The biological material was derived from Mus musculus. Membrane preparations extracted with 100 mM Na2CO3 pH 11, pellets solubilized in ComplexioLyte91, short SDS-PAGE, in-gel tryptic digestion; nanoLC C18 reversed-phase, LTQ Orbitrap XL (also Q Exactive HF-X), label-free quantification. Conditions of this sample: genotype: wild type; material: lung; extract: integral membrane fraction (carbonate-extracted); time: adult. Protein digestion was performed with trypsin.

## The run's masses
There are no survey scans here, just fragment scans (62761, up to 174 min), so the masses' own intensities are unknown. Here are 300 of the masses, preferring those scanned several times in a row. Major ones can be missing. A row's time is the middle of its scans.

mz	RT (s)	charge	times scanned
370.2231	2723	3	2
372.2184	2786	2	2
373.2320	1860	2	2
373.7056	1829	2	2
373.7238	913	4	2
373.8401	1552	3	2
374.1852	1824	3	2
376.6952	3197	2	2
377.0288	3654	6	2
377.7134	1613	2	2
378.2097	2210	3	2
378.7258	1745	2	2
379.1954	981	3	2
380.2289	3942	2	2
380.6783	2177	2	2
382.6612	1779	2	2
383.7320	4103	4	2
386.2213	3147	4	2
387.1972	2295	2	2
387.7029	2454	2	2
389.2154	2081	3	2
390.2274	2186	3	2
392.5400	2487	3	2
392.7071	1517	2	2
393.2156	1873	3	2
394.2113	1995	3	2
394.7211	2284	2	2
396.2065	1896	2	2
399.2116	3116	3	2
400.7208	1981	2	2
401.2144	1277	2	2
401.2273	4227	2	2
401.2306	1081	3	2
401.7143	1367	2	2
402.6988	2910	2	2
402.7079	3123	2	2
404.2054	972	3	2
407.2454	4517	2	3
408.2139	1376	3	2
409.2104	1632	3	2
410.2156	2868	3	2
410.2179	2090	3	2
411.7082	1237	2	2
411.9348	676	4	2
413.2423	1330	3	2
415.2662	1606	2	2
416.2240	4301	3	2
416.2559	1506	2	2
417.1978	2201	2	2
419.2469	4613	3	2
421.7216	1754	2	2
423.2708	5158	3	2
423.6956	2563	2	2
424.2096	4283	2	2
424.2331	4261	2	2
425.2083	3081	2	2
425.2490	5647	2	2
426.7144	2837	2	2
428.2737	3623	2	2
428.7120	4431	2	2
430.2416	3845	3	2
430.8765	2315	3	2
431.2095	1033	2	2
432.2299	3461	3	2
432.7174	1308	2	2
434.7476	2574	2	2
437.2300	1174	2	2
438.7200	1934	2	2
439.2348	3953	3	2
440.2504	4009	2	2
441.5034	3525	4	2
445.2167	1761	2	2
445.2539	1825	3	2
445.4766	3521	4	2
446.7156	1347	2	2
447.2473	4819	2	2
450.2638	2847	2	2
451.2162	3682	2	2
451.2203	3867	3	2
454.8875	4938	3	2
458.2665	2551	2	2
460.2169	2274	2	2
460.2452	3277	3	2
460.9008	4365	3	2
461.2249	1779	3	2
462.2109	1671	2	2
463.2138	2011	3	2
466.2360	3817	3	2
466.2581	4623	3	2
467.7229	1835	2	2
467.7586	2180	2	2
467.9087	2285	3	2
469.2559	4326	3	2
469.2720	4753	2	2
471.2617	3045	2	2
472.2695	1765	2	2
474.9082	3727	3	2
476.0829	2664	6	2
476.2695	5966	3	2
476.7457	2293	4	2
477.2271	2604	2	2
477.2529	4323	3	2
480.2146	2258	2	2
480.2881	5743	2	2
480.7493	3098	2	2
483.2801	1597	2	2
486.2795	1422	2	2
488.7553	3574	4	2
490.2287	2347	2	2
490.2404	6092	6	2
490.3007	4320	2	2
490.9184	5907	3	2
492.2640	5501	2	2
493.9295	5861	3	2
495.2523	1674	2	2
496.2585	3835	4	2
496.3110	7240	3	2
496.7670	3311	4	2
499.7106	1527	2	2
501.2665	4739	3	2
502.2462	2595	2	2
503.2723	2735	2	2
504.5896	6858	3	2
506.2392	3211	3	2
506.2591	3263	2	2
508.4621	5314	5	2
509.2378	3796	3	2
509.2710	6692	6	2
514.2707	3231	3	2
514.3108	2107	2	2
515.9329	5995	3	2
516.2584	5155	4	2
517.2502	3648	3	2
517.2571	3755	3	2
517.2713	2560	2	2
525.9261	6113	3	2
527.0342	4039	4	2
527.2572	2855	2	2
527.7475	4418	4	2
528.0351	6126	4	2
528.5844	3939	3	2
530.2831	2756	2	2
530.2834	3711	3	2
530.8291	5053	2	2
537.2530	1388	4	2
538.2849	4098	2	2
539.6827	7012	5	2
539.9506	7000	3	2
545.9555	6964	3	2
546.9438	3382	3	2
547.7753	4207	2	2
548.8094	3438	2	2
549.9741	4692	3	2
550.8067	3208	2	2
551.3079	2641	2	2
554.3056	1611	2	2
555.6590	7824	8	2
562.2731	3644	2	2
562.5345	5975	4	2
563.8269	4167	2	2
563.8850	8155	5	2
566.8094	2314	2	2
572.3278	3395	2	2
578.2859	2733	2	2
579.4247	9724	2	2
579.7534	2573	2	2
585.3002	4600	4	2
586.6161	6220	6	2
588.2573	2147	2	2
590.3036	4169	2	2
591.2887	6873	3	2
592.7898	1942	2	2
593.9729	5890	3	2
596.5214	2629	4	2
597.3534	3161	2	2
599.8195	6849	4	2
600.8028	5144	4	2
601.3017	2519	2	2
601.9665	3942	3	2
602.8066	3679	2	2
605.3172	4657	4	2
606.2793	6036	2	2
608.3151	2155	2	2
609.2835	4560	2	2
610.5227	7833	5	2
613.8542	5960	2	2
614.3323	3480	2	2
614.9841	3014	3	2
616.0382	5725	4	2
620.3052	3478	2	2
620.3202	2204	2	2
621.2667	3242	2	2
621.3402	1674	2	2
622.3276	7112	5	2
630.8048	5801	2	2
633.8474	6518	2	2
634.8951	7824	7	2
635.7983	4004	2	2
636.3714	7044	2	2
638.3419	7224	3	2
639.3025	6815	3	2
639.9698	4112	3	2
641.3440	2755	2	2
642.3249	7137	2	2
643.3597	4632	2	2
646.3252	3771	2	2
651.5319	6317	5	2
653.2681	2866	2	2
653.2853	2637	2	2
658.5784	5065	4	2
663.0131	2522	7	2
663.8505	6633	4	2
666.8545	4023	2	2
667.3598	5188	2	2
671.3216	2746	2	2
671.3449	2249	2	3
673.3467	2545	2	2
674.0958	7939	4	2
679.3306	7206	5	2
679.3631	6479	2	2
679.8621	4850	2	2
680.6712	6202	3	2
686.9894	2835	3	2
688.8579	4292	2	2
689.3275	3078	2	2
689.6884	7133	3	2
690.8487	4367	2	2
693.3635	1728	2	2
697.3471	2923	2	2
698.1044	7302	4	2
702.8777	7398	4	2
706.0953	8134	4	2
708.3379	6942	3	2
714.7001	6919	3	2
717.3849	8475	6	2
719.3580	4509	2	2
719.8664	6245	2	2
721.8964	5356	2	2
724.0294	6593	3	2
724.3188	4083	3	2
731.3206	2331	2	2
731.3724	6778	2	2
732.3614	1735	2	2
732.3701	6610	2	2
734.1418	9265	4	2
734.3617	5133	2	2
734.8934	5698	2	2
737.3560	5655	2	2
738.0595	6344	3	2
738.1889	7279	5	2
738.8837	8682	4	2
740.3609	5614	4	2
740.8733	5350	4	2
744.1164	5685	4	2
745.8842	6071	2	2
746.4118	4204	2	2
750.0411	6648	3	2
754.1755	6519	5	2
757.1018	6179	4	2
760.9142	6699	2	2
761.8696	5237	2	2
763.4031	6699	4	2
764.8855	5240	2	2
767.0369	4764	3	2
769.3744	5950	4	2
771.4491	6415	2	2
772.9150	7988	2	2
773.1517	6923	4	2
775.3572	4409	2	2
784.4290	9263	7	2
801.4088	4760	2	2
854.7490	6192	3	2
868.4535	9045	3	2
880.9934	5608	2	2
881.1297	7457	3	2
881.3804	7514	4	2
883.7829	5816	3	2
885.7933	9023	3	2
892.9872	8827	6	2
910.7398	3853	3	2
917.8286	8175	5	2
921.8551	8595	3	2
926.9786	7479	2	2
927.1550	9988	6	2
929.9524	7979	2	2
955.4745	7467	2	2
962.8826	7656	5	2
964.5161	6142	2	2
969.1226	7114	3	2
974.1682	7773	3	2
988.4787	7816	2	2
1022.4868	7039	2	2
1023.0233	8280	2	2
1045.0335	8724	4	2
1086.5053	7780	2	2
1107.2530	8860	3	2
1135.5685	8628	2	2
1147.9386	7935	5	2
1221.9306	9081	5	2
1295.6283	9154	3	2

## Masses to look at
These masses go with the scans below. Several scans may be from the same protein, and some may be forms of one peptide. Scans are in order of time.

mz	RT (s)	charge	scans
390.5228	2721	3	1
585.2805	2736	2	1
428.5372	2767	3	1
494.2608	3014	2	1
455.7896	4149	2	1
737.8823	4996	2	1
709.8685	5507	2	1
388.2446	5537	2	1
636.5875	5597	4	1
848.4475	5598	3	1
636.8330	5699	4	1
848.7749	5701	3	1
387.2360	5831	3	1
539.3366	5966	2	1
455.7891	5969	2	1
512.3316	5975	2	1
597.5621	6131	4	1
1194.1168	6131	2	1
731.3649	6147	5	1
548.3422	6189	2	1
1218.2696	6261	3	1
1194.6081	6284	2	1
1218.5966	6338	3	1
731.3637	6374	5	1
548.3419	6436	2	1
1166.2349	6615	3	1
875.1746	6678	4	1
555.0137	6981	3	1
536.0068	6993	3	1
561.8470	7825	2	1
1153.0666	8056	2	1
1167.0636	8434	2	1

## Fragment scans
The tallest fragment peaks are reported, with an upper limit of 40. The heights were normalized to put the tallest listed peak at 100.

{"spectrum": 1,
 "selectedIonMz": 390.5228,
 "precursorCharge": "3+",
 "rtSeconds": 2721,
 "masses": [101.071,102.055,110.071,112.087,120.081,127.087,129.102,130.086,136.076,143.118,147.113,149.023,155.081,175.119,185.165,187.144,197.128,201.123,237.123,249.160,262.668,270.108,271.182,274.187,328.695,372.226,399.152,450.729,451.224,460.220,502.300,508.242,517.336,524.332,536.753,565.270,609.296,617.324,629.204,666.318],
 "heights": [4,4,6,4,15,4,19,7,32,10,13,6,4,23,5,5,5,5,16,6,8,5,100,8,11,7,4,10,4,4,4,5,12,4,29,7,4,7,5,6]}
Peak identities:
* 175.12 = y1 +R
* 271.18 = y4^2 +PLR
* 328.70 = y5^2 +D
* 450.73 = y7^2 +ED
* 508.24 = y8^2 +D
* 536.75 = y9^2 +G
* 155.08 = b2 +PG
* 270.11 = b3 +D
* 399.15 = b4 +E
* 629.20 = b6 +DD
* 524.33 = y4-NH3
* 262.67 = y4-NH3^2
* 127.09 = a2
* 102.06 = imm. E
* 112.09 = imm. R-NH3
Plausible peptides:
* PGDEDDPLRR	confident
From: Band 3 anion transport protein (Slc4a1, P04919)

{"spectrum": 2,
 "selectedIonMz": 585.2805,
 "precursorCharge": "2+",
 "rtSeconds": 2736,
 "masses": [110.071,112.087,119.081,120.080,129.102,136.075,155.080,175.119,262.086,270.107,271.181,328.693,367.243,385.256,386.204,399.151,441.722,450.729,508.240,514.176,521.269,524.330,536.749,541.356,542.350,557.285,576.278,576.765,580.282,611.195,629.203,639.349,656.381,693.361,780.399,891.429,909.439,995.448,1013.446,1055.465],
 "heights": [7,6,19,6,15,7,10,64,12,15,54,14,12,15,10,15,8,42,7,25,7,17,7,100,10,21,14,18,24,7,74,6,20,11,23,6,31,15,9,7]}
The same neutral mass as scan 1, in a different charge state and at about the same time. The peaks in common include scan 1's b3, b4, b6, y1, y5^2, y7^2, y8^2 and y9^2.
Peak identities:
* 175.12 = y1 +R
* 541.36 = y4 +PLR
* 656.38 = y5 +D
* 328.69 = y5^2
* 386.20 = y6^2 +D
* 450.73 = y7^2 +E
* 508.24 = y8^2 +D
* 536.75 = y9^2 +G
* 155.08 = b2 +PG
* 270.11 = b3 +D
* 399.15 = b4 +E
* 514.18 = b5 +D
* 629.20 = b6 +D
* 995.45 = b9 +PLR
* 524.33 = y4-NH3
* 639.35 = y5-NH3
* 441.72 = y7-H2O^2
* 1055.47 = y9-NH3
* 611.20 = b6-H2O
* 576.28 = p-H2O^2
* 576.77 = p-NH3^2
* 367.24 = int(PLR)
* 112.09 = imm. R-NH3
Plausible peptides:
* PGDEDDPLRR	confident
From: Band 3 anion transport protein (Slc4a1, P04919)

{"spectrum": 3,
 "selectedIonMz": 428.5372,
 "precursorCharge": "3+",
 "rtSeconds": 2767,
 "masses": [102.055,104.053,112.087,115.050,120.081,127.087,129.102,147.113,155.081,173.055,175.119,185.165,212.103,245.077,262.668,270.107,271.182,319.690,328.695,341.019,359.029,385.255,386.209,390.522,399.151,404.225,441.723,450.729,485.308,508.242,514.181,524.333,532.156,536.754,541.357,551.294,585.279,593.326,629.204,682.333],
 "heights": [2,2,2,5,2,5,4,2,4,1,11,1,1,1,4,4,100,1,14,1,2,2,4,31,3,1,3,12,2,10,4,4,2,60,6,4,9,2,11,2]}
Against scan 1, this peptide measures about 114.04 Da heavier. The peaks in common include scan 1's y1, y4^2, y5^2, y7^2, y8^2 and y9^2.
Peak identities:
* 175.12 = y1 +R
* 541.36 = y4 +PLR
* 271.18 = y4^2
* 328.70 = y5^2 +D
* 386.21 = y6^2 +D
* 450.73 = y7^2 +E
* 508.24 = y8^2 +D
* 536.75 = y9^2 +G
* 585.28 = y10^2 +P
* 390.52 = y10^3
* 115.05 = b2 +GG
* 212.10 = b3 +P
* 524.33 = y4-NH3
* 262.67 = y4-NH3^2
* 319.69 = y5-H2O^2
* 441.72 = y7-H2O^2
* 127.09 = int(GP-CO)
* 155.08 = int(GP)
* 173.06 = int(GD)
* 245.08 = int(DE)
* 270.11 = int(PGD)
* 399.15 = int(PGDE)
* 514.18 = int(PGDED)
* 629.20 = int(PGDEDD)
* 102.06 = imm. E
* 112.09 = imm. R-NH3
Plausible peptides:
* GGPGDEDDPLRR	confident
From: Band 3 anion transport protein (Slc4a1, P04919)

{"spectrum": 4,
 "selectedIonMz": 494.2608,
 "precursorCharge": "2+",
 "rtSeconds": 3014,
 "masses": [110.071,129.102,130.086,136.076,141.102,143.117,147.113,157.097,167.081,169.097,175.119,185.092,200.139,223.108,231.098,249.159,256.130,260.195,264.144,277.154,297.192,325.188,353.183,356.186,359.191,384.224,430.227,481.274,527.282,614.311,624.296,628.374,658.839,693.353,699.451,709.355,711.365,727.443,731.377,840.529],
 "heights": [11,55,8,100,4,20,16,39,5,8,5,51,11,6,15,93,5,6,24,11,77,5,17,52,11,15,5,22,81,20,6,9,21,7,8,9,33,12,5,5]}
Peak identities:
* 231.10 = y2 +PD
* 359.19 = y3 +K
* 430.23 = y4 +A
* 527.28 = y5 +P
* 264.14 = y5^2
* 614.31 = y6 +S
* 711.37 = y7 +P
* 356.19 = y7^2
* 277.15 = b2 +YL
* 693.35 = y7-H2O
* 249.16 = a2
* 141.10 = int(PA-CO)
* 157.10 = int(PS-CO)
* 167.08 = int(PS-H2O)
* 169.10 = int(PA)
* 185.09 = int(PS)
* 200.14 = int(AK)
* 256.13 = int(SPA)
* 297.19 = int(PAK)
* 353.18 = int(PSPA)
* 384.22 = int(SPAK)
* 481.27 = int(PSPAK)
* 136.08 = imm. Y
Plausible peptides:
* YLPSPAKPD	confident
From: Band 3 anion transport protein (Slc4a1, P04919)

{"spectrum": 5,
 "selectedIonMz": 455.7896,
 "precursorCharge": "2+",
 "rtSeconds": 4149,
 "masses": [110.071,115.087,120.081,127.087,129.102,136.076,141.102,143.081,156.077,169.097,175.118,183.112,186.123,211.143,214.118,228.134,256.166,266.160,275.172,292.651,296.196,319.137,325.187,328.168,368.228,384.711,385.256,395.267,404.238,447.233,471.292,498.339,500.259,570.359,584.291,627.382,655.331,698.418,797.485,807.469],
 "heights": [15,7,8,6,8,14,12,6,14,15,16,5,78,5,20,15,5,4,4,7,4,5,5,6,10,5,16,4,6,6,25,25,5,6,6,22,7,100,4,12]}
Peak identities:
* 275.17 = y2 +QK
* 471.29 = y4 +PV
* 570.36 = y5 +V
* 797.49 = y7 +NL
* 228.13 = b2 +LN
* 129.10 = y1-H2O
Plausible peptides:
* LNLVPVQK	leaning
From: Band 3 anion transport protein (Slc4a1, P04919), if the peptide is right

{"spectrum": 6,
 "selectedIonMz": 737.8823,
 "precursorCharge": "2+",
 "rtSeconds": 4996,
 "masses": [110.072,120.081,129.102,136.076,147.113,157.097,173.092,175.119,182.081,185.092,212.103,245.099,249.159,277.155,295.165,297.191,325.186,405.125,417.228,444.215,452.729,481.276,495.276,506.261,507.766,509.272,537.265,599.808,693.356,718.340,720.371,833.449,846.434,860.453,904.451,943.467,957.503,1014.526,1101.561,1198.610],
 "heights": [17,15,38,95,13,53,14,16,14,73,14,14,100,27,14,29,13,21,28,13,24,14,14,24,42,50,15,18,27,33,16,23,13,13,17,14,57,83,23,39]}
Against scan 4, the neutral mass is about 487.24 Da heavier. The peaks in common include scan 4's b2. Shifted by that mass, divided by the ion's charge: scan 4's y2 to 718.34 (y6 here), y3 to 846.43 (y7 here), y5 to 1014.53 (y9 here), y5^2 to 507.77 (y9^2 here), y6 to 1101.56 (y10 here).
Peak identities:
* 182.08 = y1 +Y
* 295.17 = y2 +L
* 506.26 = y4 +PN
* 718.34 = y6 +PD
* 846.43 = y7 +K
* 1014.53 = y9 +PA
* 507.77 = y9^2
* 1101.56 = y10 +S
* 1198.61 = y11 +P
* 599.81 = y11^2
* 277.16 = b2 +YL
* 249.16 = a2
* 157.10 = int(PS-CO)
* 185.09 = int(PS)
* 212.10 = int(PN)
* 297.19 = int(PAK)
* 325.19 = int(PNL)
* 481.28 = int(PSPAK)
* 509.27 = int(PAKPD)
* 537.27 = int(PDPNL)
* 136.08 = imm. Y
Plausible peptides:
* YLPSPAKPDPNLY	confident
From: Band 3 anion transport protein (Slc4a1, P04919)

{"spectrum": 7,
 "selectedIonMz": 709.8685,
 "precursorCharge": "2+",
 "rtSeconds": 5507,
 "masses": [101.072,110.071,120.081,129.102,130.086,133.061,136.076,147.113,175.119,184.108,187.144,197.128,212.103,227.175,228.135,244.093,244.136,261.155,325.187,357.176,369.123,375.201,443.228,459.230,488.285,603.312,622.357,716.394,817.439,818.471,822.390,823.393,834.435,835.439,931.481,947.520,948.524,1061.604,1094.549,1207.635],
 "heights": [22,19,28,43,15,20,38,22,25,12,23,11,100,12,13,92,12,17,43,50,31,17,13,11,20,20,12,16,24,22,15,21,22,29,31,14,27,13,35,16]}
Peak identities:
* 147.11 = y1 +K
* 261.16 = y3 +GG
* 375.20 = y4 +N
* 488.29 = y5 +L
* 603.31 = y6 +D
* 716.39 = y7 +L
* 817.44 = y8 +T
* 931.48 = y9 +N
* 1094.55 = y10 +Y
* 1207.64 = y11 +L
* 212.10 = b2 +PN
* 325.19 = b3 +L
* 129.10 = y1-H2O
* 130.09 = y1-NH3
* 184.11 = a2
* 228.14 = int(NL)
* 136.08 = imm. Y
Plausible peptides:
* PNLYNTLDLNGGK	confident
From: Band 3 anion transport protein (Slc4a1, P04919)

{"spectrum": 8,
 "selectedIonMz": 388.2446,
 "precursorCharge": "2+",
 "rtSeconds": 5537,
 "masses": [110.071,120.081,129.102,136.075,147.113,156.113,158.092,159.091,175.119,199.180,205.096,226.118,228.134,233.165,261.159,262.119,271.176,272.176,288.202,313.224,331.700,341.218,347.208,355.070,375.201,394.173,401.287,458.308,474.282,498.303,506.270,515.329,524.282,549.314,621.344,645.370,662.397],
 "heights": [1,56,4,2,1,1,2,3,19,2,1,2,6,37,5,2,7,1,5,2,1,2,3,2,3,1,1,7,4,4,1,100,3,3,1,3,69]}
Peak identities:
* 175.12 = y1 +R
* 288.20 = y2 +I
* 401.29 = y3 +L
* 458.31 = y4 +G
* 515.33 = y5 +G
* 662.40 = y6 +F
* 331.70 = y6^2
* 261.16 = b2 +IF
* 375.20 = b4 +GG
* 158.09 = y1-NH3
* 271.18 = y2-NH3
* 498.30 = y5-NH3
* 645.37 = y6-NH3
* 233.17 = a2
* 347.21 = a4
* 205.10 = int(FG)
* 228.13 = int(GGL)
* 262.12 = int(FGG)
* 341.22 = int(GGLI)
* 120.08 = imm. F
Plausible peptides:
* IFGGLIR	confident
From: Band 3 anion transport protein (Slc4a1, P04919)

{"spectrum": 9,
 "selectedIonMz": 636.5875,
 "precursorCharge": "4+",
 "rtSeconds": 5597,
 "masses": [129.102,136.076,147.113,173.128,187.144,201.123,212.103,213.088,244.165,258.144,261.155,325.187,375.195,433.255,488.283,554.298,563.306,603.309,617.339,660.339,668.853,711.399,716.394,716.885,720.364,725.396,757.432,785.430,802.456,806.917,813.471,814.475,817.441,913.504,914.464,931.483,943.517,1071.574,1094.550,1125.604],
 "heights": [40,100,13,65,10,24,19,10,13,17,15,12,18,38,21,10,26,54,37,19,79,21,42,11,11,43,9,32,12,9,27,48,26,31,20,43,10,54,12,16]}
Against scan 7, the neutral mass is about 1124.60 Da heavier. The peaks in common include that scan's y3, y4, y5, y6, y7, y8, y9 and y10.
Peak identities:
* 147.11 = y1 +K
* 261.16 = y3 +GG
* 375.20 = y4 +N
* 488.28 = y5 +L
* 603.31 = y6 +D
* 716.39 = y7 +L
* 817.44 = y8 +T
* 931.48 = y9 +N
* 1094.55 = y10 +Y
* 433.26 = b3 +RYL
* 617.34 = b5 +PS
* 785.43 = b7 +PA
* 1125.60 = b10 +KPD
* 563.31 = b10^2
* 668.85 = b12^2 +PN
* 725.40 = b13^2 +L
* 914.46 = b16^2 +YNT
* 129.10 = y1-H2O
* 554.30 = b10-H2O^2
* 660.34 = b12-NH3^2
* 716.89 = b13-NH3^2
* 757.43 = a7
* 212.10 = int(PN)
* 213.09 = int(PD)
* 325.19 = int(PNL)
* 136.08 = imm. Y
Plausible peptides:
* RYLPSPAKPDPNLYNTLDLNGGK	confident
From: Band 3 anion transport protein (Slc4a1, P04919)

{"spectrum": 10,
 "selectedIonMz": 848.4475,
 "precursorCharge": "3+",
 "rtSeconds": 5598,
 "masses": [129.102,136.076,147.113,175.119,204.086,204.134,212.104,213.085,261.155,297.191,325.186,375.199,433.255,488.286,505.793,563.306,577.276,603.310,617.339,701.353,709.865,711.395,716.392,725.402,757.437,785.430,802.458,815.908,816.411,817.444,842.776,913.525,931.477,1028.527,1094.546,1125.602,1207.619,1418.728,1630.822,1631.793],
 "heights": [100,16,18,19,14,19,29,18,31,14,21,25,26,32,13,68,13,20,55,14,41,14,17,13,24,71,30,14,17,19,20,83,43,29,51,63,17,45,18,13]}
Same neutral mass as scan 9, in a different charge state and at about the same time. Recurring here: scan 9's y3, y4, y5, y6, y7, y8, y9 and y10.
Peak identities:
* 147.11 = y1 +K
* 204.13 = y2 +G
* 261.16 = y3 +G
* 375.20 = y4 +N
* 488.29 = y5 +L
* 603.31 = y6 +D
* 716.39 = y7 +L
* 817.44 = y8 +T
* 931.48 = y9 +N
* 1094.55 = y10 +Y
* 1207.62 = y11 +L
* 1418.73 = y13 +PN
* 709.87 = y13^2
* 1630.82 = y15 +PD
* 815.91 = y15^2
* 433.26 = b3 +RYL
* 617.34 = b5 +PS
* 785.43 = b7 +PA
* 913.53 = b8 +K
* 505.79 = b9^2 +P
* 1125.60 = b10 +D
* 563.31 = b10^2
* 725.40 = b13^2 +PNL
* 1028.53 = b18^2
* 129.10 = y1-H2O
* 701.35 = y13-NH3^2
* 757.44 = a7
* 842.78 = p-NH3^3
* 212.10 = int(PN)
* 213.09 = int(PD)
* 297.19 = int(PAK)
* 325.19 = int(PNL)
* 136.08 = imm. Y
* 816.41 = y15^2+i
Plausible peptides:
* RYLPSPAKPDPNLYNTLDLNGGK	confident
From: Band 3 anion transport protein (Slc4a1, P04919)

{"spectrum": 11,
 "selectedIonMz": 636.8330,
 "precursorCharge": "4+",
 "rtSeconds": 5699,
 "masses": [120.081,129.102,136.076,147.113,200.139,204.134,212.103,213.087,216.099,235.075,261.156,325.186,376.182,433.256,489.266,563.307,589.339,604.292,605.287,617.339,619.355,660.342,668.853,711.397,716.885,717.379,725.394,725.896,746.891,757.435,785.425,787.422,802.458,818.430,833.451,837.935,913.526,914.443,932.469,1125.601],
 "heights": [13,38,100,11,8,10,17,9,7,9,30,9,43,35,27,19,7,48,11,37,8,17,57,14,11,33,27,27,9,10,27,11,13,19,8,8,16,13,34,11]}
Against scan 9, this peptide measures about 0.98 Da heavier. Recurring here: that scan's b5, b7, b10, b10^2, b12^2, b13^2, y1 and y3. Moved by the same mass: scan 9's y4 to 376.18, y5 to 489.27, y6 to 604.29, y7 to 717.38, y8 to 818.43.
Peak identities:
* 147.11 = y1 +K
* 204.13 = y2 +G
* 261.16 = y3 +G
* 376.18 = y4 +N[+0.9840]
* 489.27 = y5 +L
* 604.29 = y6 +D
* 717.38 = y7 +L
* 818.43 = y8 +T
* 932.47 = y9 +N
* 433.26 = b3 +RYL
* 617.34 = b5 +PS
* 785.43 = b7 +PA
* 913.53 = b8 +K
* 1125.60 = b10 +PD
* 563.31 = b10^2
* 668.85 = b12^2 +PN
* 725.39 = b13^2 +L
* 129.10 = y1-H2O
* 660.34 = b12-NH3^2
* 716.89 = b13-NH3^2
* 757.44 = a7
* 200.14 = int(AK)
* 212.10 = int(PN)
* 213.09 = int(PD)
* 216.10 = int(NT)
* 325.19 = int(PNL)
* 136.08 = imm. Y
* 725.90 = b13^2+i
Plausible peptides:
* RYLPSPAKPDPNLYNTLDLN[+0.9840]GGK	confident
From: Band 3 anion transport protein (Slc4a1, P04919)

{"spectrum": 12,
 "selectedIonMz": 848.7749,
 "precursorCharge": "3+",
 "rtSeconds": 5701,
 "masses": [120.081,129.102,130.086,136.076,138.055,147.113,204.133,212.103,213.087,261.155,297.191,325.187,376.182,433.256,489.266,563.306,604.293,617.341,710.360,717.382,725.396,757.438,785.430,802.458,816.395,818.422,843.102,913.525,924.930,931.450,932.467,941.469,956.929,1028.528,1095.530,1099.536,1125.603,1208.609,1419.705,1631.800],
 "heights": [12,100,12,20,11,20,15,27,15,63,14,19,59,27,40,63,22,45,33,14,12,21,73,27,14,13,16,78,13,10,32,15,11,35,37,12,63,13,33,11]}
Same neutral mass as scan 11, at another charge and at about the same time. Shared peaks include scan 11's y2, y3, y4, y5, y6, y7, y8 and y9.
Peak identities:
* 147.11 = y1 +K
* 204.13 = y2 +G
* 261.16 = y3 +G
* 376.18 = y4 +N[+0.9840]
* 489.27 = y5 +L
* 604.29 = y6 +D
* 717.38 = y7 +L
* 818.42 = y8 +T
* 932.47 = y9 +N
* 1095.53 = y10 +Y
* 1208.61 = y11 +L
* 1419.71 = y13 +PN
* 710.36 = y13^2
* 1631.80 = y15 +PD
* 816.40 = y15^2
* 433.26 = b3 +RYL
* 617.34 = b5 +PS
* 785.43 = b7 +PA
* 913.53 = b8 +K
* 1125.60 = b10 +PD
* 563.31 = b10^2
* 725.40 = b13^2 +PNL
* 1028.53 = b18^2
* 129.10 = y1-H2O
* 130.09 = y1-NH3
* 757.44 = a7
* 843.10 = p-NH3^3
* 212.10 = int(PN)
* 213.09 = int(PD)
* 297.19 = int(PAK)
* 325.19 = int(PNL)
* 136.08 = imm. Y
Plausible peptides:
* RYLPSPAKPDPNLYNTLDLN[+0.9840]GGK	confident
From: Band 3 anion transport protein (Slc4a1, P04919)

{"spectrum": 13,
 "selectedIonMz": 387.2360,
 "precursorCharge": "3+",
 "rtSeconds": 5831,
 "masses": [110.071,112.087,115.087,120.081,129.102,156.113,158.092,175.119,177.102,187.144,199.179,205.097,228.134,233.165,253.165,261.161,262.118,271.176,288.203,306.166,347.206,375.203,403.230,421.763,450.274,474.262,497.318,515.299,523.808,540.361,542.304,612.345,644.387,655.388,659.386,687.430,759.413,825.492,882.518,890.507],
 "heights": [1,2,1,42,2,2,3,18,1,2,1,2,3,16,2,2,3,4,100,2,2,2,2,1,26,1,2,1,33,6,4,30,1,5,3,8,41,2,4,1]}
Relative to scan 8, this peptide measures about 384.21 Da heavier. Shared peaks include that scan's b2, b4, y1 and y2. Shifted by that mass, divided by the ion's charge: that scan's y6^2 to 523.81 (y9^2 here).
Peak identities:
* 175.12 = y1 +R
* 288.20 = y2 +I
* 403.23 = y3 +D
* 421.76 = y7^2
* 450.27 = y8^2 +G
* 523.81 = y9^2 +F
* 261.16 = b2 +IF
* 375.20 = b4 +GG
* 158.09 = y1-NH3
* 271.18 = y2-NH3
* 542.30 = y4-NH3
* 655.39 = y5-NH3
* 825.49 = y7-NH3
* 882.52 = y8-NH3
* 515.30 = y9-NH3^2
* 233.17 = a2
* 347.21 = a4
* 177.10 = int(FG-CO)
* 205.10 = int(FG)
* 228.13 = int(GGL)
* 262.12 = int(FGG)
* 112.09 = imm. R-NH3
* 120.08 = imm. F
Plausible peptides:
* IFGGLIRDIR	confident
From: Band 3 anion transport protein (Slc4a1, P04919)

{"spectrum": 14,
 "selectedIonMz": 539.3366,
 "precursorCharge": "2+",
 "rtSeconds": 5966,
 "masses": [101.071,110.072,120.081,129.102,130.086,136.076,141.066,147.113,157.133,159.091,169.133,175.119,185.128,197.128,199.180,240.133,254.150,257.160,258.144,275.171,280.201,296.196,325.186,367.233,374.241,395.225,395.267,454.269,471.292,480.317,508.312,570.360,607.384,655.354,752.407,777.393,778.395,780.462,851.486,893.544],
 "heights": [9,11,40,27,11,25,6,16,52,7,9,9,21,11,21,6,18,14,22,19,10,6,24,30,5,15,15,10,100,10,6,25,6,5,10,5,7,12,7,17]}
Peak identities:
* 147.11 = y1 +K
* 275.17 = y2 +Q
* 374.24 = y3 +V
* 471.29 = y4 +P
* 570.36 = y5 +V
* 780.46 = y7 +N[-17.0265]L
* 893.54 = y8 +L
* 185.13 = b2 +AL
* 395.23 = b4 +LN[-17.0265]
* 508.31 = b5 +L
* 607.38 = b6 +V
* 129.10 = y1-H2O
* 130.09 = y1-NH3
* 257.16 = y2-H2O
* 258.14 = y2-NH3
* 454.27 = y4-NH3
* 280.20 = b3-H2O
* 157.13 = a2
* 367.23 = a4
* 480.32 = a5
* 169.13 = int(VP-CO)
* 197.13 = int(VP)
* 296.20 = int(VPV)
* 325.19 = int(PVQ)
* 101.07 = imm. Q
Plausible peptides:
* ALLN[-17.0265]LVPVQK	leaning
From: Band 3 anion transport protein (Slc4a1, P04919), if the peptide is right

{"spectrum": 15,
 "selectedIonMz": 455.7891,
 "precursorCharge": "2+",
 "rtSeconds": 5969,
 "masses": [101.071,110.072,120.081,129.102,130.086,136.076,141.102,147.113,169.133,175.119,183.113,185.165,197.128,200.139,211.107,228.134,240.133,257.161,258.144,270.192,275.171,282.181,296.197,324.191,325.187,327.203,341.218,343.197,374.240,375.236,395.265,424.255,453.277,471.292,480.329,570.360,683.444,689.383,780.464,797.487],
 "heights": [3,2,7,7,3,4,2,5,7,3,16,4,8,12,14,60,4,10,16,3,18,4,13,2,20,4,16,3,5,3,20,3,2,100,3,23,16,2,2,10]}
Peak identities:
* 147.11 = y1 +K
* 275.17 = y2 +Q
* 374.24 = y3 +V
* 471.29 = y4 +P
* 570.36 = y5 +V
* 683.44 = y6 +L
* 797.49 = y7 +N
* 228.13 = b2 +LN
* 341.22 = b3 +L
* 129.10 = y1-H2O
* 130.09 = y1-NH3
* 257.16 = y2-H2O
* 258.14 = y2-NH3
* 780.46 = y7-NH3
* 211.11 = b2-NH3
* 324.19 = b3-NH3
* 200.14 = a2
* 169.13 = int(VP-CO)
* 197.13 = int(VP)
* 296.20 = int(VPV)
* 325.19 = int(PVQ)
* 327.20 = int(NLV)
* 424.26 = int(NLVP)
* 101.07 = imm. Q
Plausible peptides:
* LNLVPVQK	confident
From: Band 3 anion transport protein (Slc4a1, P04919)

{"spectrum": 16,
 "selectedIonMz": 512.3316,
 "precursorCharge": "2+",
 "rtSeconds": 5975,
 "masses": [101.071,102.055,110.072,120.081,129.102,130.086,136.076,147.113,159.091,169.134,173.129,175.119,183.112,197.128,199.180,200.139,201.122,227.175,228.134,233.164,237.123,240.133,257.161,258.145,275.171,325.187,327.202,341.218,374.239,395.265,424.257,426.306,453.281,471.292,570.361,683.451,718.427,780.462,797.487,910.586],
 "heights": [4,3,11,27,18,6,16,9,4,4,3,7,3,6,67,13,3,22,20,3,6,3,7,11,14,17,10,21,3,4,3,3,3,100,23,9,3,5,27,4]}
Compared with scan 15, the neutral mass is about 113.08 Da heavier. Recurring here: scan 15's y1, y2, y3, y4, y5, y6 and y7. Shifted by that mass: scan 15's b2 to 341.22 (b3 here).
Peak identities:
* 147.11 = y1 +K
* 275.17 = y2 +Q
* 374.24 = y3 +V
* 471.29 = y4 +P
* 570.36 = y5 +V
* 683.45 = y6 +L
* 797.49 = y7 +N
* 227.18 = b2 +LL
* 341.22 = b3 +N
* 129.10 = y1-H2O
* 130.09 = y1-NH3
* 257.16 = y2-H2O
* 258.15 = y2-NH3
* 453.28 = y4-H2O
* 780.46 = y7-NH3
* 199.18 = a2
* 169.13 = int(VP-CO)
* 197.13 = int(VP)
* 200.14 = int(LN-CO)
* 228.13 = int(LN)
* 325.19 = int(PVQ)
* 327.20 = int(NLV)
* 424.26 = int(NLVP)
* 101.07 = imm. Q
Plausible peptides:
* LLNLVPVQK	confident
From: Band 3 anion transport protein (Slc4a1, P04919)

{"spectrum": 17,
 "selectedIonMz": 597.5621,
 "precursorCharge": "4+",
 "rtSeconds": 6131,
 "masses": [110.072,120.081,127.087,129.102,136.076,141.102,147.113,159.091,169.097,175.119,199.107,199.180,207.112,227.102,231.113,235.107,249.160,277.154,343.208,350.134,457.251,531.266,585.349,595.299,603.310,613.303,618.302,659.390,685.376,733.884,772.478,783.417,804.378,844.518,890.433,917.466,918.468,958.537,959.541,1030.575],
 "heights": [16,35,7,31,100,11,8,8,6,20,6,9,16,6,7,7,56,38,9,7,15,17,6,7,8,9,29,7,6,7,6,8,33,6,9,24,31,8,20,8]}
Relative to scan 10, the neutral mass is about 156.10 Da lighter. Shared peaks include scan 10's y1 and y6. Moved by the same mass: scan 10's b3 to 277.15 (b2 here).
Peak identities:
* 147.11 = y1 +K
* 603.31 = y6
* 277.15 = b2 +YL
* 129.10 = y1-H2O
* 249.16 = a2
* 136.08 = imm. Y
Plausible peptides:
* YLPSPAKPDPNLYNTLDLNGGK	tentative
From: Band 3 anion transport protein (Slc4a1, P04919), if the peptide is right

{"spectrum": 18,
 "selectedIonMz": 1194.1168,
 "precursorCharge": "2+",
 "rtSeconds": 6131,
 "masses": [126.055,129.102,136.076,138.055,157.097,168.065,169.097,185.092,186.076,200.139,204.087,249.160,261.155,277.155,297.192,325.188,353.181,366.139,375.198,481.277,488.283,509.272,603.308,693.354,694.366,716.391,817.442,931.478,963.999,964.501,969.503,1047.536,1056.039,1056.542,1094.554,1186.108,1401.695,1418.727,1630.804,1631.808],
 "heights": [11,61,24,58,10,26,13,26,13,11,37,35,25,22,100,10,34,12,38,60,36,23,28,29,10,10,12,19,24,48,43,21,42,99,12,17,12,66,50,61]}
Against scan 10, this peptide measures about 156.10 Da lighter. Shared peaks include that scan's y5, y6, y7, y8, y9, y10, y13 and y15. Shifted by that mass: that scan's b3 to 277.16 (b2 here), b10 to 969.50 (b9 here).
Peak identities:
* 261.16 = y3 +GGK
* 375.20 = y4 +N
* 488.28 = y5 +L
* 603.31 = y6 +D
* 716.39 = y7 +L
* 817.44 = y8 +T
* 931.48 = y9 +N
* 1094.55 = y10 +Y
* 1418.73 = y13 +PNL
* 1630.80 = y15 +PD
* 964.00 = y18^2 +PAK
* 1056.04 = y20^2 +PS
* 277.16 = b2 +YL
* 969.50 = b9
* 129.10 = y1-H2O
* 1401.70 = y13-NH3
* 1047.54 = y20-NH3^2
* 249.16 = a2
* 157.10 = int(PS-CO)
* 169.10 = int(PA)
* 185.09 = int(PS)
* 200.14 = int(AK)
* 297.19 = int(PAK)
* 325.19 = int(PNL)
* 353.18 = int(PSPA)
* 481.28 = int(PSPAK)
* 509.27 = int(PAKPD)
* 136.08 = imm. Y
* 964.50 = y18^2+i
* 1056.54 = y20^2+i
* 1631.81 = y15+i
Plausible peptides:
* YLPSPAKPDPNLYNTLDLNGGK	confident
From: Band 3 anion transport protein (Slc4a1, P04919)

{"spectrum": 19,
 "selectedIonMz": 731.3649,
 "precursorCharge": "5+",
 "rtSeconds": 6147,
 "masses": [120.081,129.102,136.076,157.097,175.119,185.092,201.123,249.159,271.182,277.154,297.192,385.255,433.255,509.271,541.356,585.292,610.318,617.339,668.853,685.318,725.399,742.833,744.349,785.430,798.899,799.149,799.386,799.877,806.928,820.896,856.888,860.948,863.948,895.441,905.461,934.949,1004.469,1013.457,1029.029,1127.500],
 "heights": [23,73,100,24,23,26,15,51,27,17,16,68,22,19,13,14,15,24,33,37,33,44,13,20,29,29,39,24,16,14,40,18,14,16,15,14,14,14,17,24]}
Relative to scan 11, this peptide measures about 1108.49 Da heavier. The peaks in common include that scan's b3, b5, b7, b12^2 and b13^2.
Peak identities:
* 175.12 = y1 +R
* 385.26 = y3 +PL
* 744.35 = y6 +EDD
* 1013.46 = y9 +PGD
* 1127.50 = y11 +GG
* 685.32 = y14^2 +GGK
* 742.83 = y15^2 +N[+0.9840]
* 856.89 = y17^2 +DL
* 433.26 = b3 +RYL
* 617.34 = b5 +PS
* 785.43 = b7 +PA
* 668.85 = b12^2
* 725.40 = b13^2 +L
* 806.93 = b14^2 +Y
* 863.95 = b15^2 +N
* 905.46 = b16-H2O^2
* 157.10 = int(PS-CO)
* 185.09 = int(PS)
* 249.16 = int(YL-CO)
* 277.15 = int(YL)
* 297.19 = int(PAK)
* 509.27 = int(PAKPD)
* 136.08 = imm. Y
Plausible peptides:
* RYLPSPAKPDPNLYNTLDLN[+0.9840]GGKGGPGDEDDPLR	fairly confident
From: Band 3 anion transport protein (Slc4a1, P04919)

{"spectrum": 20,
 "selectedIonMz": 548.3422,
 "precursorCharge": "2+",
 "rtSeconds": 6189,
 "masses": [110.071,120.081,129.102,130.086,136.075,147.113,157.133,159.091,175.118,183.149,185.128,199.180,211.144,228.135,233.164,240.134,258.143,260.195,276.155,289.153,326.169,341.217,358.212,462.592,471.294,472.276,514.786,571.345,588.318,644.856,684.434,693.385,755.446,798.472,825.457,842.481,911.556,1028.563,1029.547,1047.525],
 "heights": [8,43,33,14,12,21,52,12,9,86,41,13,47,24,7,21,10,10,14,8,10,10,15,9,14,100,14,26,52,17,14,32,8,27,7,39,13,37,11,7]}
Peak identities:
* 147.11 = y1 +K
* 276.16 = y2 +Q[+0.9840]
* 472.28 = y4 +PV
* 571.35 = y5 +V
* 684.43 = y6 +L
* 798.47 = y7 +N
* 911.56 = y8 +L
* 185.13 = b2 +AL
* 129.10 = y1-H2O
* 130.09 = y1-NH3
* 258.14 = y2-H2O
* 157.13 = a2
* 326.17 = int(PVQ[+0.9840])
* 341.22 = int(LLN)
Plausible peptides:
* ALLNLVPVQ[+0.9840]K	confident
From: Band 3 anion transport protein (Slc4a1, P04919)

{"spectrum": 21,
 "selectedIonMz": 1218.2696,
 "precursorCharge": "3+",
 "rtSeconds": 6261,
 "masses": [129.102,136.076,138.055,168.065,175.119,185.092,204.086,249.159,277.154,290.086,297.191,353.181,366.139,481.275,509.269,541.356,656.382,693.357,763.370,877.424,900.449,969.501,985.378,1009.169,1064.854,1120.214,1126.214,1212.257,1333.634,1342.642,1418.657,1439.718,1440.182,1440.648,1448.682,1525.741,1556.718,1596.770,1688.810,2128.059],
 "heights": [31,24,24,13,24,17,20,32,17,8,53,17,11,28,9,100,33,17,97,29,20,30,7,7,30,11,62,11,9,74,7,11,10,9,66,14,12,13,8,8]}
Against scan 18, this peptide measures about 1265.57 Da heavier. The peaks in common include scan 18's b2 and b9. Moved by the same mass, divided by the ion's charge: scan 18's y18^2 to 1596.77 (y30^2 here), y20^2 to 1688.81 (y32^2 here).
Peak identities:
* 175.12 = y1 +R
* 541.36 = y4 +PLR
* 656.38 = y5 +D
* 900.45 = y7 +ED
* 1525.74 = y15
* 763.37 = y15^2
* 877.42 = y17^2 +LN[+0.9840]
* 1342.64 = y25^2
* 1448.68 = y27^2 +PD
* 1596.77 = y30^2 +PAK
* 1688.81 = y32^2 +PS
* 1126.21 = y32^3
* 277.15 = b2 +YL
* 969.50 = b9
* 2128.06 = b19
* 1556.72 = b30^2
* 1333.63 = y25-H2O^2
* 1440.18 = y27-NH3^2
* 1439.72 = b13-NH3
* 249.16 = a2
* 1212.26 = p-H2O^3
* 185.09 = int(PS)
* 297.19 = int(PAK)
* 353.18 = int(PSPA)
* 481.28 = int(PSPAK)
* 509.27 = int(PAKPD)
* 136.08 = imm. Y
Plausible peptides:
* YLPSPAKPDPNLYNTLDLN[+0.9840]GGKGGPGDEDDPLRR	fairly confident
From: Band 3 anion transport protein (Slc4a1, P04919)

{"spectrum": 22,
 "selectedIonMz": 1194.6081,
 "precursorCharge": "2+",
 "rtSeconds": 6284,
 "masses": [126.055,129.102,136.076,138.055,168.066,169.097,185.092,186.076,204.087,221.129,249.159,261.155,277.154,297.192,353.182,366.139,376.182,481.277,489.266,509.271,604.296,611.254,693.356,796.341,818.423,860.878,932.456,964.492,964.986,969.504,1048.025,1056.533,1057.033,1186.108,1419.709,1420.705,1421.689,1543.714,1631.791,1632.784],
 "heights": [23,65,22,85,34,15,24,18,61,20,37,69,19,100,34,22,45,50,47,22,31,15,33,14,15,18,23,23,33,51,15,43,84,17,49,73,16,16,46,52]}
Against scan 18, the neutral mass is about 0.98 Da heavier. Recurring here: that scan's b2, b9 and y3. Shifted by that mass: scan 18's y4 to 376.18, y5 to 489.27, y6 to 604.30, y8 to 818.42, y13 to 1419.71.
Peak identities:
* 261.16 = y3 +GGK
* 376.18 = y4 +N[+0.9840]
* 489.27 = y5 +L
* 604.30 = y6 +D
* 818.42 = y8 +TL
* 1419.71 = y13
* 1631.79 = y15 +PD
* 964.49 = y18^2 +PAK
* 1056.53 = y20^2 +PS
* 277.15 = b2 +YL
* 969.50 = b9
* 129.10 = y1-H2O
* 1048.03 = y20-NH3^2
* 249.16 = a2
* 297.19 = int(PAK)
* 353.18 = int(PSPA)
* 481.28 = int(PSPAK)
* 509.27 = int(PAKPD)
* 136.08 = imm. Y
* 964.99 = y18^2+i
* 1057.03 = y20^2+i
* 1420.71 = y13+i
* 1632.78 = y15+i
Plausible peptides:
* YLPSPAKPDPNLYNTLDLN[+0.9840]GGK	fairly confident
From: Band 3 anion transport protein (Slc4a1, P04919)

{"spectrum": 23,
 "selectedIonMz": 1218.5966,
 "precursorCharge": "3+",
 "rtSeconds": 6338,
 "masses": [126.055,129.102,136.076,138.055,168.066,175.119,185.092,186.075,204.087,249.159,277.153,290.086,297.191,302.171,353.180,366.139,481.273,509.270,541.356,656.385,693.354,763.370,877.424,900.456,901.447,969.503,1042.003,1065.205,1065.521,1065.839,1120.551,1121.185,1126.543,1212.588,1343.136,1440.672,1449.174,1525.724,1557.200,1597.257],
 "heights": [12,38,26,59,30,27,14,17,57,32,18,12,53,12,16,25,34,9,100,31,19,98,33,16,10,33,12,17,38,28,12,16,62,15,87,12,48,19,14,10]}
Peak identities:
* 175.12 = y1 +R
* 541.36 = y4 +PLR
* 656.39 = y5 +D
* 900.46 = y7 +ED
* 1525.72 = y15
* 763.37 = y15^2
* 877.42 = y17^2 +LN[+0.9840]
* 1042.00 = y20^2 +TLD
* 277.15 = b2 +YL
* 969.50 = b9
* 249.16 = a2
* 1212.59 = p-NH3^3
* 297.19 = int(PAK)
* 353.18 = int(PSPA)
* 481.27 = int(PSPAK)
* 509.27 = int(PAKPD)
* 136.08 = imm. Y
Plausible peptides:
* YLPSPAKPDPNLYNTLDLN[+0.9840]GGKGGPGDEDDPLRR picked at isotope +1	fairly confident
From: Band 3 anion transport protein (Slc4a1, P04919)

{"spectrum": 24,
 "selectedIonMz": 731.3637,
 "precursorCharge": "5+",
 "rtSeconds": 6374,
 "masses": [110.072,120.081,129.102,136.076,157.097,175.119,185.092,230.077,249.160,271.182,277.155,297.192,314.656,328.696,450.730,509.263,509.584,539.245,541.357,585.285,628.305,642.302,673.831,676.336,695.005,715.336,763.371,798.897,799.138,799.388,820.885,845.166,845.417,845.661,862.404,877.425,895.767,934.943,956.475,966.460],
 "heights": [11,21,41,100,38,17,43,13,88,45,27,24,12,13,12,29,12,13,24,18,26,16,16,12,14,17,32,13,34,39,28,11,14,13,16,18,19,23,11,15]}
Same neutral mass as scan 21, in a different charge state, but 2 min later. Shared peaks include scan 21's b2, y1, y4, y15^2 and y17^2.
Peak identities:
* 175.12 = y1 +R
* 541.36 = y4 +PLR
* 271.18 = y4^2
* 328.70 = y5^2 +D
* 450.73 = y7^2 +ED
* 585.29 = y10^2 +PGD
* 642.30 = y12^2 +GG
* 763.37 = y15^2 +GGK
* 820.89 = y16^2 +N[+0.9840]
* 877.43 = y17^2 +L
* 934.94 = y18^2 +D
* 695.01 = y20^3 +TL
* 277.16 = b2 +YL
* 249.16 = a2
* 157.10 = int(PS-CO)
* 185.09 = int(PS)
* 230.08 = int(N[+0.9840]GG)
* 297.19 = int(PAK)
* 136.08 = imm. Y
Plausible peptides:
* YLPSPAKPDPNLYNTLDLN[+0.9840]GGKGGPGDEDDPLRR	fairly confident
From: Band 3 anion transport protein (Slc4a1, P04919)

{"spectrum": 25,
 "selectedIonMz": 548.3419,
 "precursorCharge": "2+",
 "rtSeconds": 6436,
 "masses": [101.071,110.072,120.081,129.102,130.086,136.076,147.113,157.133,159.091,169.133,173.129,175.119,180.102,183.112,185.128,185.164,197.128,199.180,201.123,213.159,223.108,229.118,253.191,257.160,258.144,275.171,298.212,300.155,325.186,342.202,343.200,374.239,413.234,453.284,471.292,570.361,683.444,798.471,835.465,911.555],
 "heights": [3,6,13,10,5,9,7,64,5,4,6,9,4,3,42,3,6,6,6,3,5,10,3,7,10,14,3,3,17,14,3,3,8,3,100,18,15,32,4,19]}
Same precursor as scan 20, but 4 min later. A modification may sit on another residue here, which would move the fragments between the two sites. The peaks in common include scan 20's b2, y1, y7 and y8.
Peak identities:
* 147.11 = y1 +K
* 275.17 = y2 +Q
* 374.24 = y3 +V
* 471.29 = y4 +P
* 570.36 = y5 +V
* 683.44 = y6 +L
* 798.47 = y7 +N[+0.9840]
* 911.56 = y8 +L
* 185.13 = b2 +AL
* 298.21 = b3 +L
* 129.10 = y1-H2O
* 130.09 = y1-NH3
* 257.16 = y2-H2O
* 258.14 = y2-NH3
* 453.28 = y4-H2O
* 157.13 = a2
* 169.13 = int(VP-CO)
* 185.16 = int(LV-CO)
* 197.13 = int(VP)
* 201.12 = int(LN[+0.9840]-CO)
* 213.16 = int(LV)
* 229.12 = int(LN[+0.9840])
* 325.19 = int(PVQ)
* 342.20 = int(LLN[+0.9840])
* 101.07 = imm. Q
Plausible peptides:
* ALLN[+0.9840]LVPVQK	confident
From: Band 3 anion transport protein (Slc4a1, P04919)

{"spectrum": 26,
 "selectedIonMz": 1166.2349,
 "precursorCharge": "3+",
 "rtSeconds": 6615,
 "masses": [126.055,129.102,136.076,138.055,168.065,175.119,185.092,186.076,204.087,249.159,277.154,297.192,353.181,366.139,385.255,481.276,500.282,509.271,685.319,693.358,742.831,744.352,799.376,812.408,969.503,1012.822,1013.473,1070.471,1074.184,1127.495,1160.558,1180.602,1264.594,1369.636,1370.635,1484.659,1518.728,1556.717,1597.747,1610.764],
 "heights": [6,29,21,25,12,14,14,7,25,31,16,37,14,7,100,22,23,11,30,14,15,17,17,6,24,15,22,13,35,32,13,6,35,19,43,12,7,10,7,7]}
Relative to scan 24, this peptide measures about 156.10 Da lighter. The peaks in common include scan 24's b2 and y1. Shifted by that mass, divided by the ion's charge: scan 24's y4 to 385.26 (y3 here), y15^2 to 685.32 (y14^2 here), y16^2 to 742.83 (y15^2 here), y17^2 to 799.38 (y16^2 here).
Peak identities:
* 175.12 = y1 +R
* 385.26 = y3 +PL
* 500.28 = y4 +D
* 744.35 = y6 +ED
* 1070.47 = y10
* 1127.50 = y11 +G
* 1369.64 = y14 +GGK
* 685.32 = y14^2
* 1484.66 = y15 +N[+0.9840]
* 742.83 = y15^2
* 1597.75 = y16 +L
* 799.38 = y16^2
* 1264.59 = y24^2
* 1370.64 = y26^2 +PD
* 1518.73 = y29^2 +PAK
* 1610.76 = y31^2 +PS
* 1074.18 = y31^3
* 277.15 = b2 +YL
* 969.50 = b9
* 1180.60 = b11 +PN
* 1556.72 = b30^2
* 249.16 = a2
* 1160.56 = p-NH3^3
* 185.09 = int(PS)
* 297.19 = int(PAK)
* 353.18 = int(PSPA)
* 481.28 = int(PSPAK)
* 509.27 = int(PAKPD)
* 136.08 = imm. Y
Plausible peptides:
* YLPSPAKPDPNLYNTLDLN[+0.9840]GGKGGPGDEDDPLR	fairly confident
From: Band 3 anion transport protein (Slc4a1, P04919)

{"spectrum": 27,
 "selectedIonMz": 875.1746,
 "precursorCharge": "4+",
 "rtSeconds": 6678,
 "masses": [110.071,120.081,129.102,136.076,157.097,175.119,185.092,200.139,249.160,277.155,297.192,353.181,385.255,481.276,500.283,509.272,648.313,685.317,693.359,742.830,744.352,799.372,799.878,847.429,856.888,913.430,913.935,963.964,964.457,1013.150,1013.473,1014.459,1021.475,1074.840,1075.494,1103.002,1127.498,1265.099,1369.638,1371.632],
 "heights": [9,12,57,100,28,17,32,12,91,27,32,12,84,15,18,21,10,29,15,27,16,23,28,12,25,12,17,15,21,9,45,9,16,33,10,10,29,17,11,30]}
Peak identities:
* 175.12 = y1 +R
* 385.26 = y3 +PL
* 500.28 = y4 +D
* 744.35 = y6 +ED
* 1127.50 = y11
* 1369.64 = y14 +GGK
* 685.32 = y14^2
* 742.83 = y15^2 +N[+0.9840]
* 799.37 = y16^2 +L
* 856.89 = y17^2 +D
* 913.43 = y18^2 +L
* 963.96 = y19^2 +T
* 277.16 = b2 +YL
* 249.16 = a2
* 157.10 = int(PS-CO)
* 185.09 = int(PS)
* 200.14 = int(AK)
* 297.19 = int(PAK)
* 353.18 = int(PSPA)
* 481.28 = int(PSPAK)
* 509.27 = int(PAKPD)
* 136.08 = imm. Y
* 799.88 = y16^2+i
* 913.94 = y18^2+i
* 964.46 = y19^2+i
Plausible peptides:
* YLPSPAKPDPNLYNTLDLN[+0.9840]GGKGGPGDEDDPLR picked at isotope +1	fairly confident
From: Band 3 anion transport protein (Slc4a1, P04919)

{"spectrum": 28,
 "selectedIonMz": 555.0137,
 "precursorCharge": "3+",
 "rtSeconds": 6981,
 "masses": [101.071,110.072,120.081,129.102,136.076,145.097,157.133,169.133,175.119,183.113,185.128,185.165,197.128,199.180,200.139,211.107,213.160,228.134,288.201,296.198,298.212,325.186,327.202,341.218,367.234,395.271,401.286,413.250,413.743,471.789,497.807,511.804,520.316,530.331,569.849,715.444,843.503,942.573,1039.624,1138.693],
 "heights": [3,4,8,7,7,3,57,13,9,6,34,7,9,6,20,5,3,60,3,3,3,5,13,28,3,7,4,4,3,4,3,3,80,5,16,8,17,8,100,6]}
Relative to scan 20, this peptide measures about 567.35 Da heavier. Recurring here: that scan's b2. Moved by the same mass: that scan's y2 to 843.50 (y6 here), y4 to 1039.62 (y8 here), y5 to 1138.69 (y9 here).
Peak identities:
* 175.12 = y1 +R
* 288.20 = y2 +L
* 401.29 = y3 +L
* 530.33 = y4 +E
* 715.44 = y5 +K[+57.0215]
* 843.50 = y6 +Q
* 942.57 = y7 +V
* 471.79 = y7^2
* 1039.62 = y8 +P
* 520.32 = y8^2
* 1138.69 = y9 +V
* 569.85 = y9^2
* 185.13 = b2 +AL
* 298.21 = b3 +L
* 413.25 = y6-H2O^2
* 413.74 = y6-NH3^2
* 511.80 = y8-NH3^2
* 157.13 = a2
* 169.13 = int(VP-CO)
* 185.17 = int(LV-CO)
* 197.13 = int(VP)
* 200.14 = int(LN-CO)
* 213.16 = int(LV)
* 228.13 = int(LN)
* 296.20 = int(VPV)
* 325.19 = int(PVQ)
* 327.20 = int(NLV)
* 341.22 = int(LLN)
* 101.07 = imm. Q
Plausible peptides:
* ALLNLVPVQK[+57.0215]ELLR	leaning
From: Band 3 anion transport protein (Slc4a1, P04919), if the peptide is right

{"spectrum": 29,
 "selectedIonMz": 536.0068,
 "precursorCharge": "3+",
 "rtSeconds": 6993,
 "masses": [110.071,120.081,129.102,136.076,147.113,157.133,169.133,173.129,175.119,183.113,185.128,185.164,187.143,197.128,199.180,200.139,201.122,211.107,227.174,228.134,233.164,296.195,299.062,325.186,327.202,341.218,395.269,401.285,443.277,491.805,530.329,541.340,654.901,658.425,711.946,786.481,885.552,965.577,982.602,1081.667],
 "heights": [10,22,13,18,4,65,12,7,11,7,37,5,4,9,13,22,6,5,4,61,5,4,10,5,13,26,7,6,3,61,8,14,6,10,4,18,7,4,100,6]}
Relative to scan 20, this peptide measures about 510.33 Da heavier. Recurring here: scan 20's b2. Moved by the same mass: scan 20's y2 to 786.48 (y6 here), y4 to 982.60 (y8 here), y5 to 1081.67 (y9 here).
Peak identities:
* 175.12 = y1 +R
* 401.29 = y3 +LL
* 530.33 = y4 +E
* 658.43 = y5 +K
* 786.48 = y6 +Q
* 885.55 = y7 +V
* 443.28 = y7^2
* 982.60 = y8 +P
* 491.81 = y8^2
* 1081.67 = y9 +V
* 541.34 = y9^2
* 654.90 = y11^2 +NL
* 185.13 = b2 +AL
* 965.58 = y8-NH3
* 157.13 = a2
* 169.13 = int(VP-CO)
* 197.13 = int(VP)
* 199.18 = int(LL-CO)
* 200.14 = int(LN-CO)
* 227.17 = int(LL)
* 228.13 = int(LN)
* 296.20 = int(VPV)
* 325.19 = int(PVQ)
* 327.20 = int(NLV)
* 341.22 = int(LLN)
Plausible peptides:
* ALLNLVPVQKELLR	confident
From: Band 3 anion transport protein (Slc4a1, P04919)

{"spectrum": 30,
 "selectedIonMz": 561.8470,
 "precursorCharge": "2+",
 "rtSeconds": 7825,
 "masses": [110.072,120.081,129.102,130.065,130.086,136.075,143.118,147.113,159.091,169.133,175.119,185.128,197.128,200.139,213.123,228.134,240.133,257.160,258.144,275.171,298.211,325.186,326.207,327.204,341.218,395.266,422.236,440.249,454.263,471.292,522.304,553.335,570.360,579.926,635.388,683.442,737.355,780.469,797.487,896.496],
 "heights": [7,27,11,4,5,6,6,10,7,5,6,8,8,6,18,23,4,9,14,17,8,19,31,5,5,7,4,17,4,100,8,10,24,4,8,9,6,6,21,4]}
Compared with scan 25, this peptide measures about 27.01 Da heavier. Recurring here: that scan's y1, y2, y4, y5 and y6.
Peak identities:
* 147.11 = y1 +K
* 275.17 = y2 +Q
* 471.29 = y4 +PV
* 570.36 = y5 +V
* 683.44 = y6 +L
* 797.49 = y7 +N
* 213.12 = b2 +[+27.9949]-AL
* 326.21 = b3 +L
* 440.25 = b4 +N
* 553.34 = b5 +L
* 129.10 = y1-H2O
* 130.09 = y1-NH3
* 257.16 = y2-H2O
* 258.14 = y2-NH3
* 454.26 = y4-NH3
* 422.24 = b4-H2O
* 185.13 = a2
* 298.21 = a3
* 169.13 = int(VP-CO)
* 197.13 = int(VP)
* 200.14 = int(LN-CO)
* 228.13 = int(LN)
* 325.19 = int(PVQ)
* 327.20 = int(NLV)
* 341.22 = int(LLN)
Plausible peptides:
* [+27.9949]-ALLNLVPVQK	fairly confident
From: Band 3 anion transport protein (Slc4a1, P04919)

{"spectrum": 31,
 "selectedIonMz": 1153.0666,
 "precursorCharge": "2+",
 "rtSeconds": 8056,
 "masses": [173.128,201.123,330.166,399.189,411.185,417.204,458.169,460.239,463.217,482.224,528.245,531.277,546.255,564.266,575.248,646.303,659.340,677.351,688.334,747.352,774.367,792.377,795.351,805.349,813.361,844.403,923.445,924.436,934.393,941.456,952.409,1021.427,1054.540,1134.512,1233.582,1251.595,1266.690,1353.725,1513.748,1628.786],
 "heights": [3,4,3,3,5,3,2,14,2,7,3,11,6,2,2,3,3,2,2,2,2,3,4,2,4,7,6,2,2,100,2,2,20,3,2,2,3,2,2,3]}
Peak identities:
* 460.24 = y4
* 531.28 = y5 +A
* 646.30 = y6 +D
* 747.35 = y7 +T
* 844.40 = y8 +P
* 941.46 = y9 +P
* 1054.54 = y10 +L
* 1266.69 = y12 +LV
* 1353.73 = y13 +S
* 1513.75 = y14 +C[+57.0215]
* 1628.79 = y15 +D
* 201.12 = b2 +SL
* 330.17 = b3 +E
* 564.27 = b5 +SF
* 677.35 = b6 +L
* 792.38 = b7 +D
* 952.41 = b8 +C[+57.0215]
* 1251.60 = b11 +SLV
* 923.45 = y9-H2O
* 924.44 = y9-NH3
* 399.19 = b4-H2O
* 546.26 = b5-H2O
* 659.34 = b6-H2O
* 774.37 = b7-H2O
* 934.39 = b8-H2O
* 1021.43 = b9-H2O
* 1134.51 = b10-H2O
* 1233.58 = b11-H2O
* 173.13 = a2
* 411.19 = int(PPTD)
* 463.22 = int(SFLD)
* 482.22 = int(PPTDA)
Plausible peptides:
* SLESFLDC[+57.0215]SLVLPPTDAPSEK	confident
From: Band 3 anion transport protein (Slc4a1, P04919)

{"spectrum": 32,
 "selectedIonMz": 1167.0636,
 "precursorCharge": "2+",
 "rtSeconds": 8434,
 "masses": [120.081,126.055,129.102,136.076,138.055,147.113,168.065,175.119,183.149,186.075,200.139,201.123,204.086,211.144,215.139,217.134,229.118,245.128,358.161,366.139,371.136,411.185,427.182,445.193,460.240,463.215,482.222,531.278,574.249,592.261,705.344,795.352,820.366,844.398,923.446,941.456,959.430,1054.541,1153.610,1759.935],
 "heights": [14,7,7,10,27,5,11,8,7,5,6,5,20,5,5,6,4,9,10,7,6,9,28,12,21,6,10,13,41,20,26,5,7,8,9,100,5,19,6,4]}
Relative to scan 31, this peptide measures about 27.99 Da heavier. Recurring here: scan 31's y4, y5, y8, y9 and y10. Moved by the same mass: scan 31's b2 to 229.12, b3 to 358.16, b5 to 592.26, b6 to 705.34, b7 to 820.37.
Peak identities:
* 147.11 = y1 +K
* 460.24 = y4 +PSE
* 531.28 = y5 +A
* 844.40 = y8 +PTD
* 941.46 = y9 +P
* 1054.54 = y10 +L
* 1153.61 = y11 +V
* 229.12 = b2 +[+27.9949]-SL
* 358.16 = b3 +E
* 445.19 = b4 +S
* 592.26 = b5 +F
* 705.34 = b6 +L
* 820.37 = b7 +D
* 129.10 = y1-H2O
* 923.45 = y9-H2O
* 427.18 = b4-H2O
* 574.25 = b5-H2O
* 201.12 = a2
* 183.15 = int(LP-CO)
* 211.14 = int(LP)
* 411.19 = int(PPTD)
* 463.22 = int(SFLD)
* 482.22 = int(PPTDA)
* 120.08 = imm. F
Plausible peptides:
* [+27.9949]-SLESFLDC[+57.0215]SLVLPPTDAPSEK	fairly confident
From: Band 3 anion transport protein (Slc4a1, P04919)

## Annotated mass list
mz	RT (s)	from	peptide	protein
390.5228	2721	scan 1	PGDEDDPLRR	Slc4a1
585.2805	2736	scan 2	PGDEDDPLRR	Slc4a1
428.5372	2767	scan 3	GGPGDEDDPLRR	Slc4a1
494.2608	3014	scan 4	YLPSPAKPD	Slc4a1
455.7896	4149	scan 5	LNLVPVQK (uncertain)	Slc4a1, if the peptide is right
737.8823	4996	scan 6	YLPSPAKPDPNLY	Slc4a1
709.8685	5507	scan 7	PNLYNTLDLNGGK	Slc4a1
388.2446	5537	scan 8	IFGGLIR	Slc4a1
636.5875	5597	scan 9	RYLPSPAKPDPNLYNTLDLNGGK	Slc4a1
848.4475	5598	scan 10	RYLPSPAKPDPNLYNTLDLNGGK	Slc4a1
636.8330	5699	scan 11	RYLPSPAKPDPNLYNTLDLN[+0.9840]GGK	Slc4a1
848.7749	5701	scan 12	RYLPSPAKPDPNLYNTLDLN[+0.9840]GGK	Slc4a1
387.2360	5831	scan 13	IFGGLIRDIR	Slc4a1
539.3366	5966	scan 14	ALLN[-17.0265]LVPVQK (uncertain)	Slc4a1, if the peptide is right
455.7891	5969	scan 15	LNLVPVQK	Slc4a1
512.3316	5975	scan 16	LLNLVPVQK	Slc4a1
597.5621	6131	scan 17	YLPSPAKPDPNLYNTLDLNGGK (uncertain)	Slc4a1, if the peptide is right
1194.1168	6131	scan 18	YLPSPAKPDPNLYNTLDLNGGK	Slc4a1
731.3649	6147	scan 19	RYLPSPAKPDPNLYNTLDLN[+0.9840]GGKGGPGDEDDPLR	Slc4a1
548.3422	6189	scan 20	ALLNLVPVQ[+0.9840]K	Slc4a1
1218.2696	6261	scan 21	YLPSPAKPDPNLYNTLDLN[+0.9840]GGKGGPGDEDDPLRR	Slc4a1
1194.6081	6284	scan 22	YLPSPAKPDPNLYNTLDLN[+0.9840]GGK	Slc4a1
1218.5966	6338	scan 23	YLPSPAKPDPNLYNTLDLN[+0.9840]GGKGGPGDEDDPLRR picked at isotope +1	Slc4a1
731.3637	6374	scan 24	YLPSPAKPDPNLYNTLDLN[+0.9840]GGKGGPGDEDDPLRR	Slc4a1
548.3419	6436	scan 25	ALLN[+0.9840]LVPVQK	Slc4a1
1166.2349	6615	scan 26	YLPSPAKPDPNLYNTLDLN[+0.9840]GGKGGPGDEDDPLR	Slc4a1
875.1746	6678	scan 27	YLPSPAKPDPNLYNTLDLN[+0.9840]GGKGGPGDEDDPLR picked at isotope +1	Slc4a1
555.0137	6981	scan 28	ALLNLVPVQK[+57.0215]ELLR (uncertain)	Slc4a1, if the peptide is right
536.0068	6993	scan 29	ALLNLVPVQKELLR	Slc4a1
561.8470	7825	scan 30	[+27.9949]-ALLNLVPVQK	Slc4a1
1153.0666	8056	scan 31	SLESFLDC[+57.0215]SLVLPPTDAPSEK	Slc4a1
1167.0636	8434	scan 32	[+27.9949]-SLESFLDC[+57.0215]SLVLPPTDAPSEK	Slc4a1

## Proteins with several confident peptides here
- Scans 1, 2, 3, 4, 6, 7, 8, 9, 10, 11, 12, 13, 15, 16, 18, 19, 20, 21, 22, 23, 24, 25, 26, 27, 29, 30, 31 and 32: 17 peptides of Band 3 anion transport protein (Slc4a1, P04919). These scans cover residues 323-357, 359-393 and 397-406 of its 929 residues. Scans 5, 14, 17 and 28 may belong here too.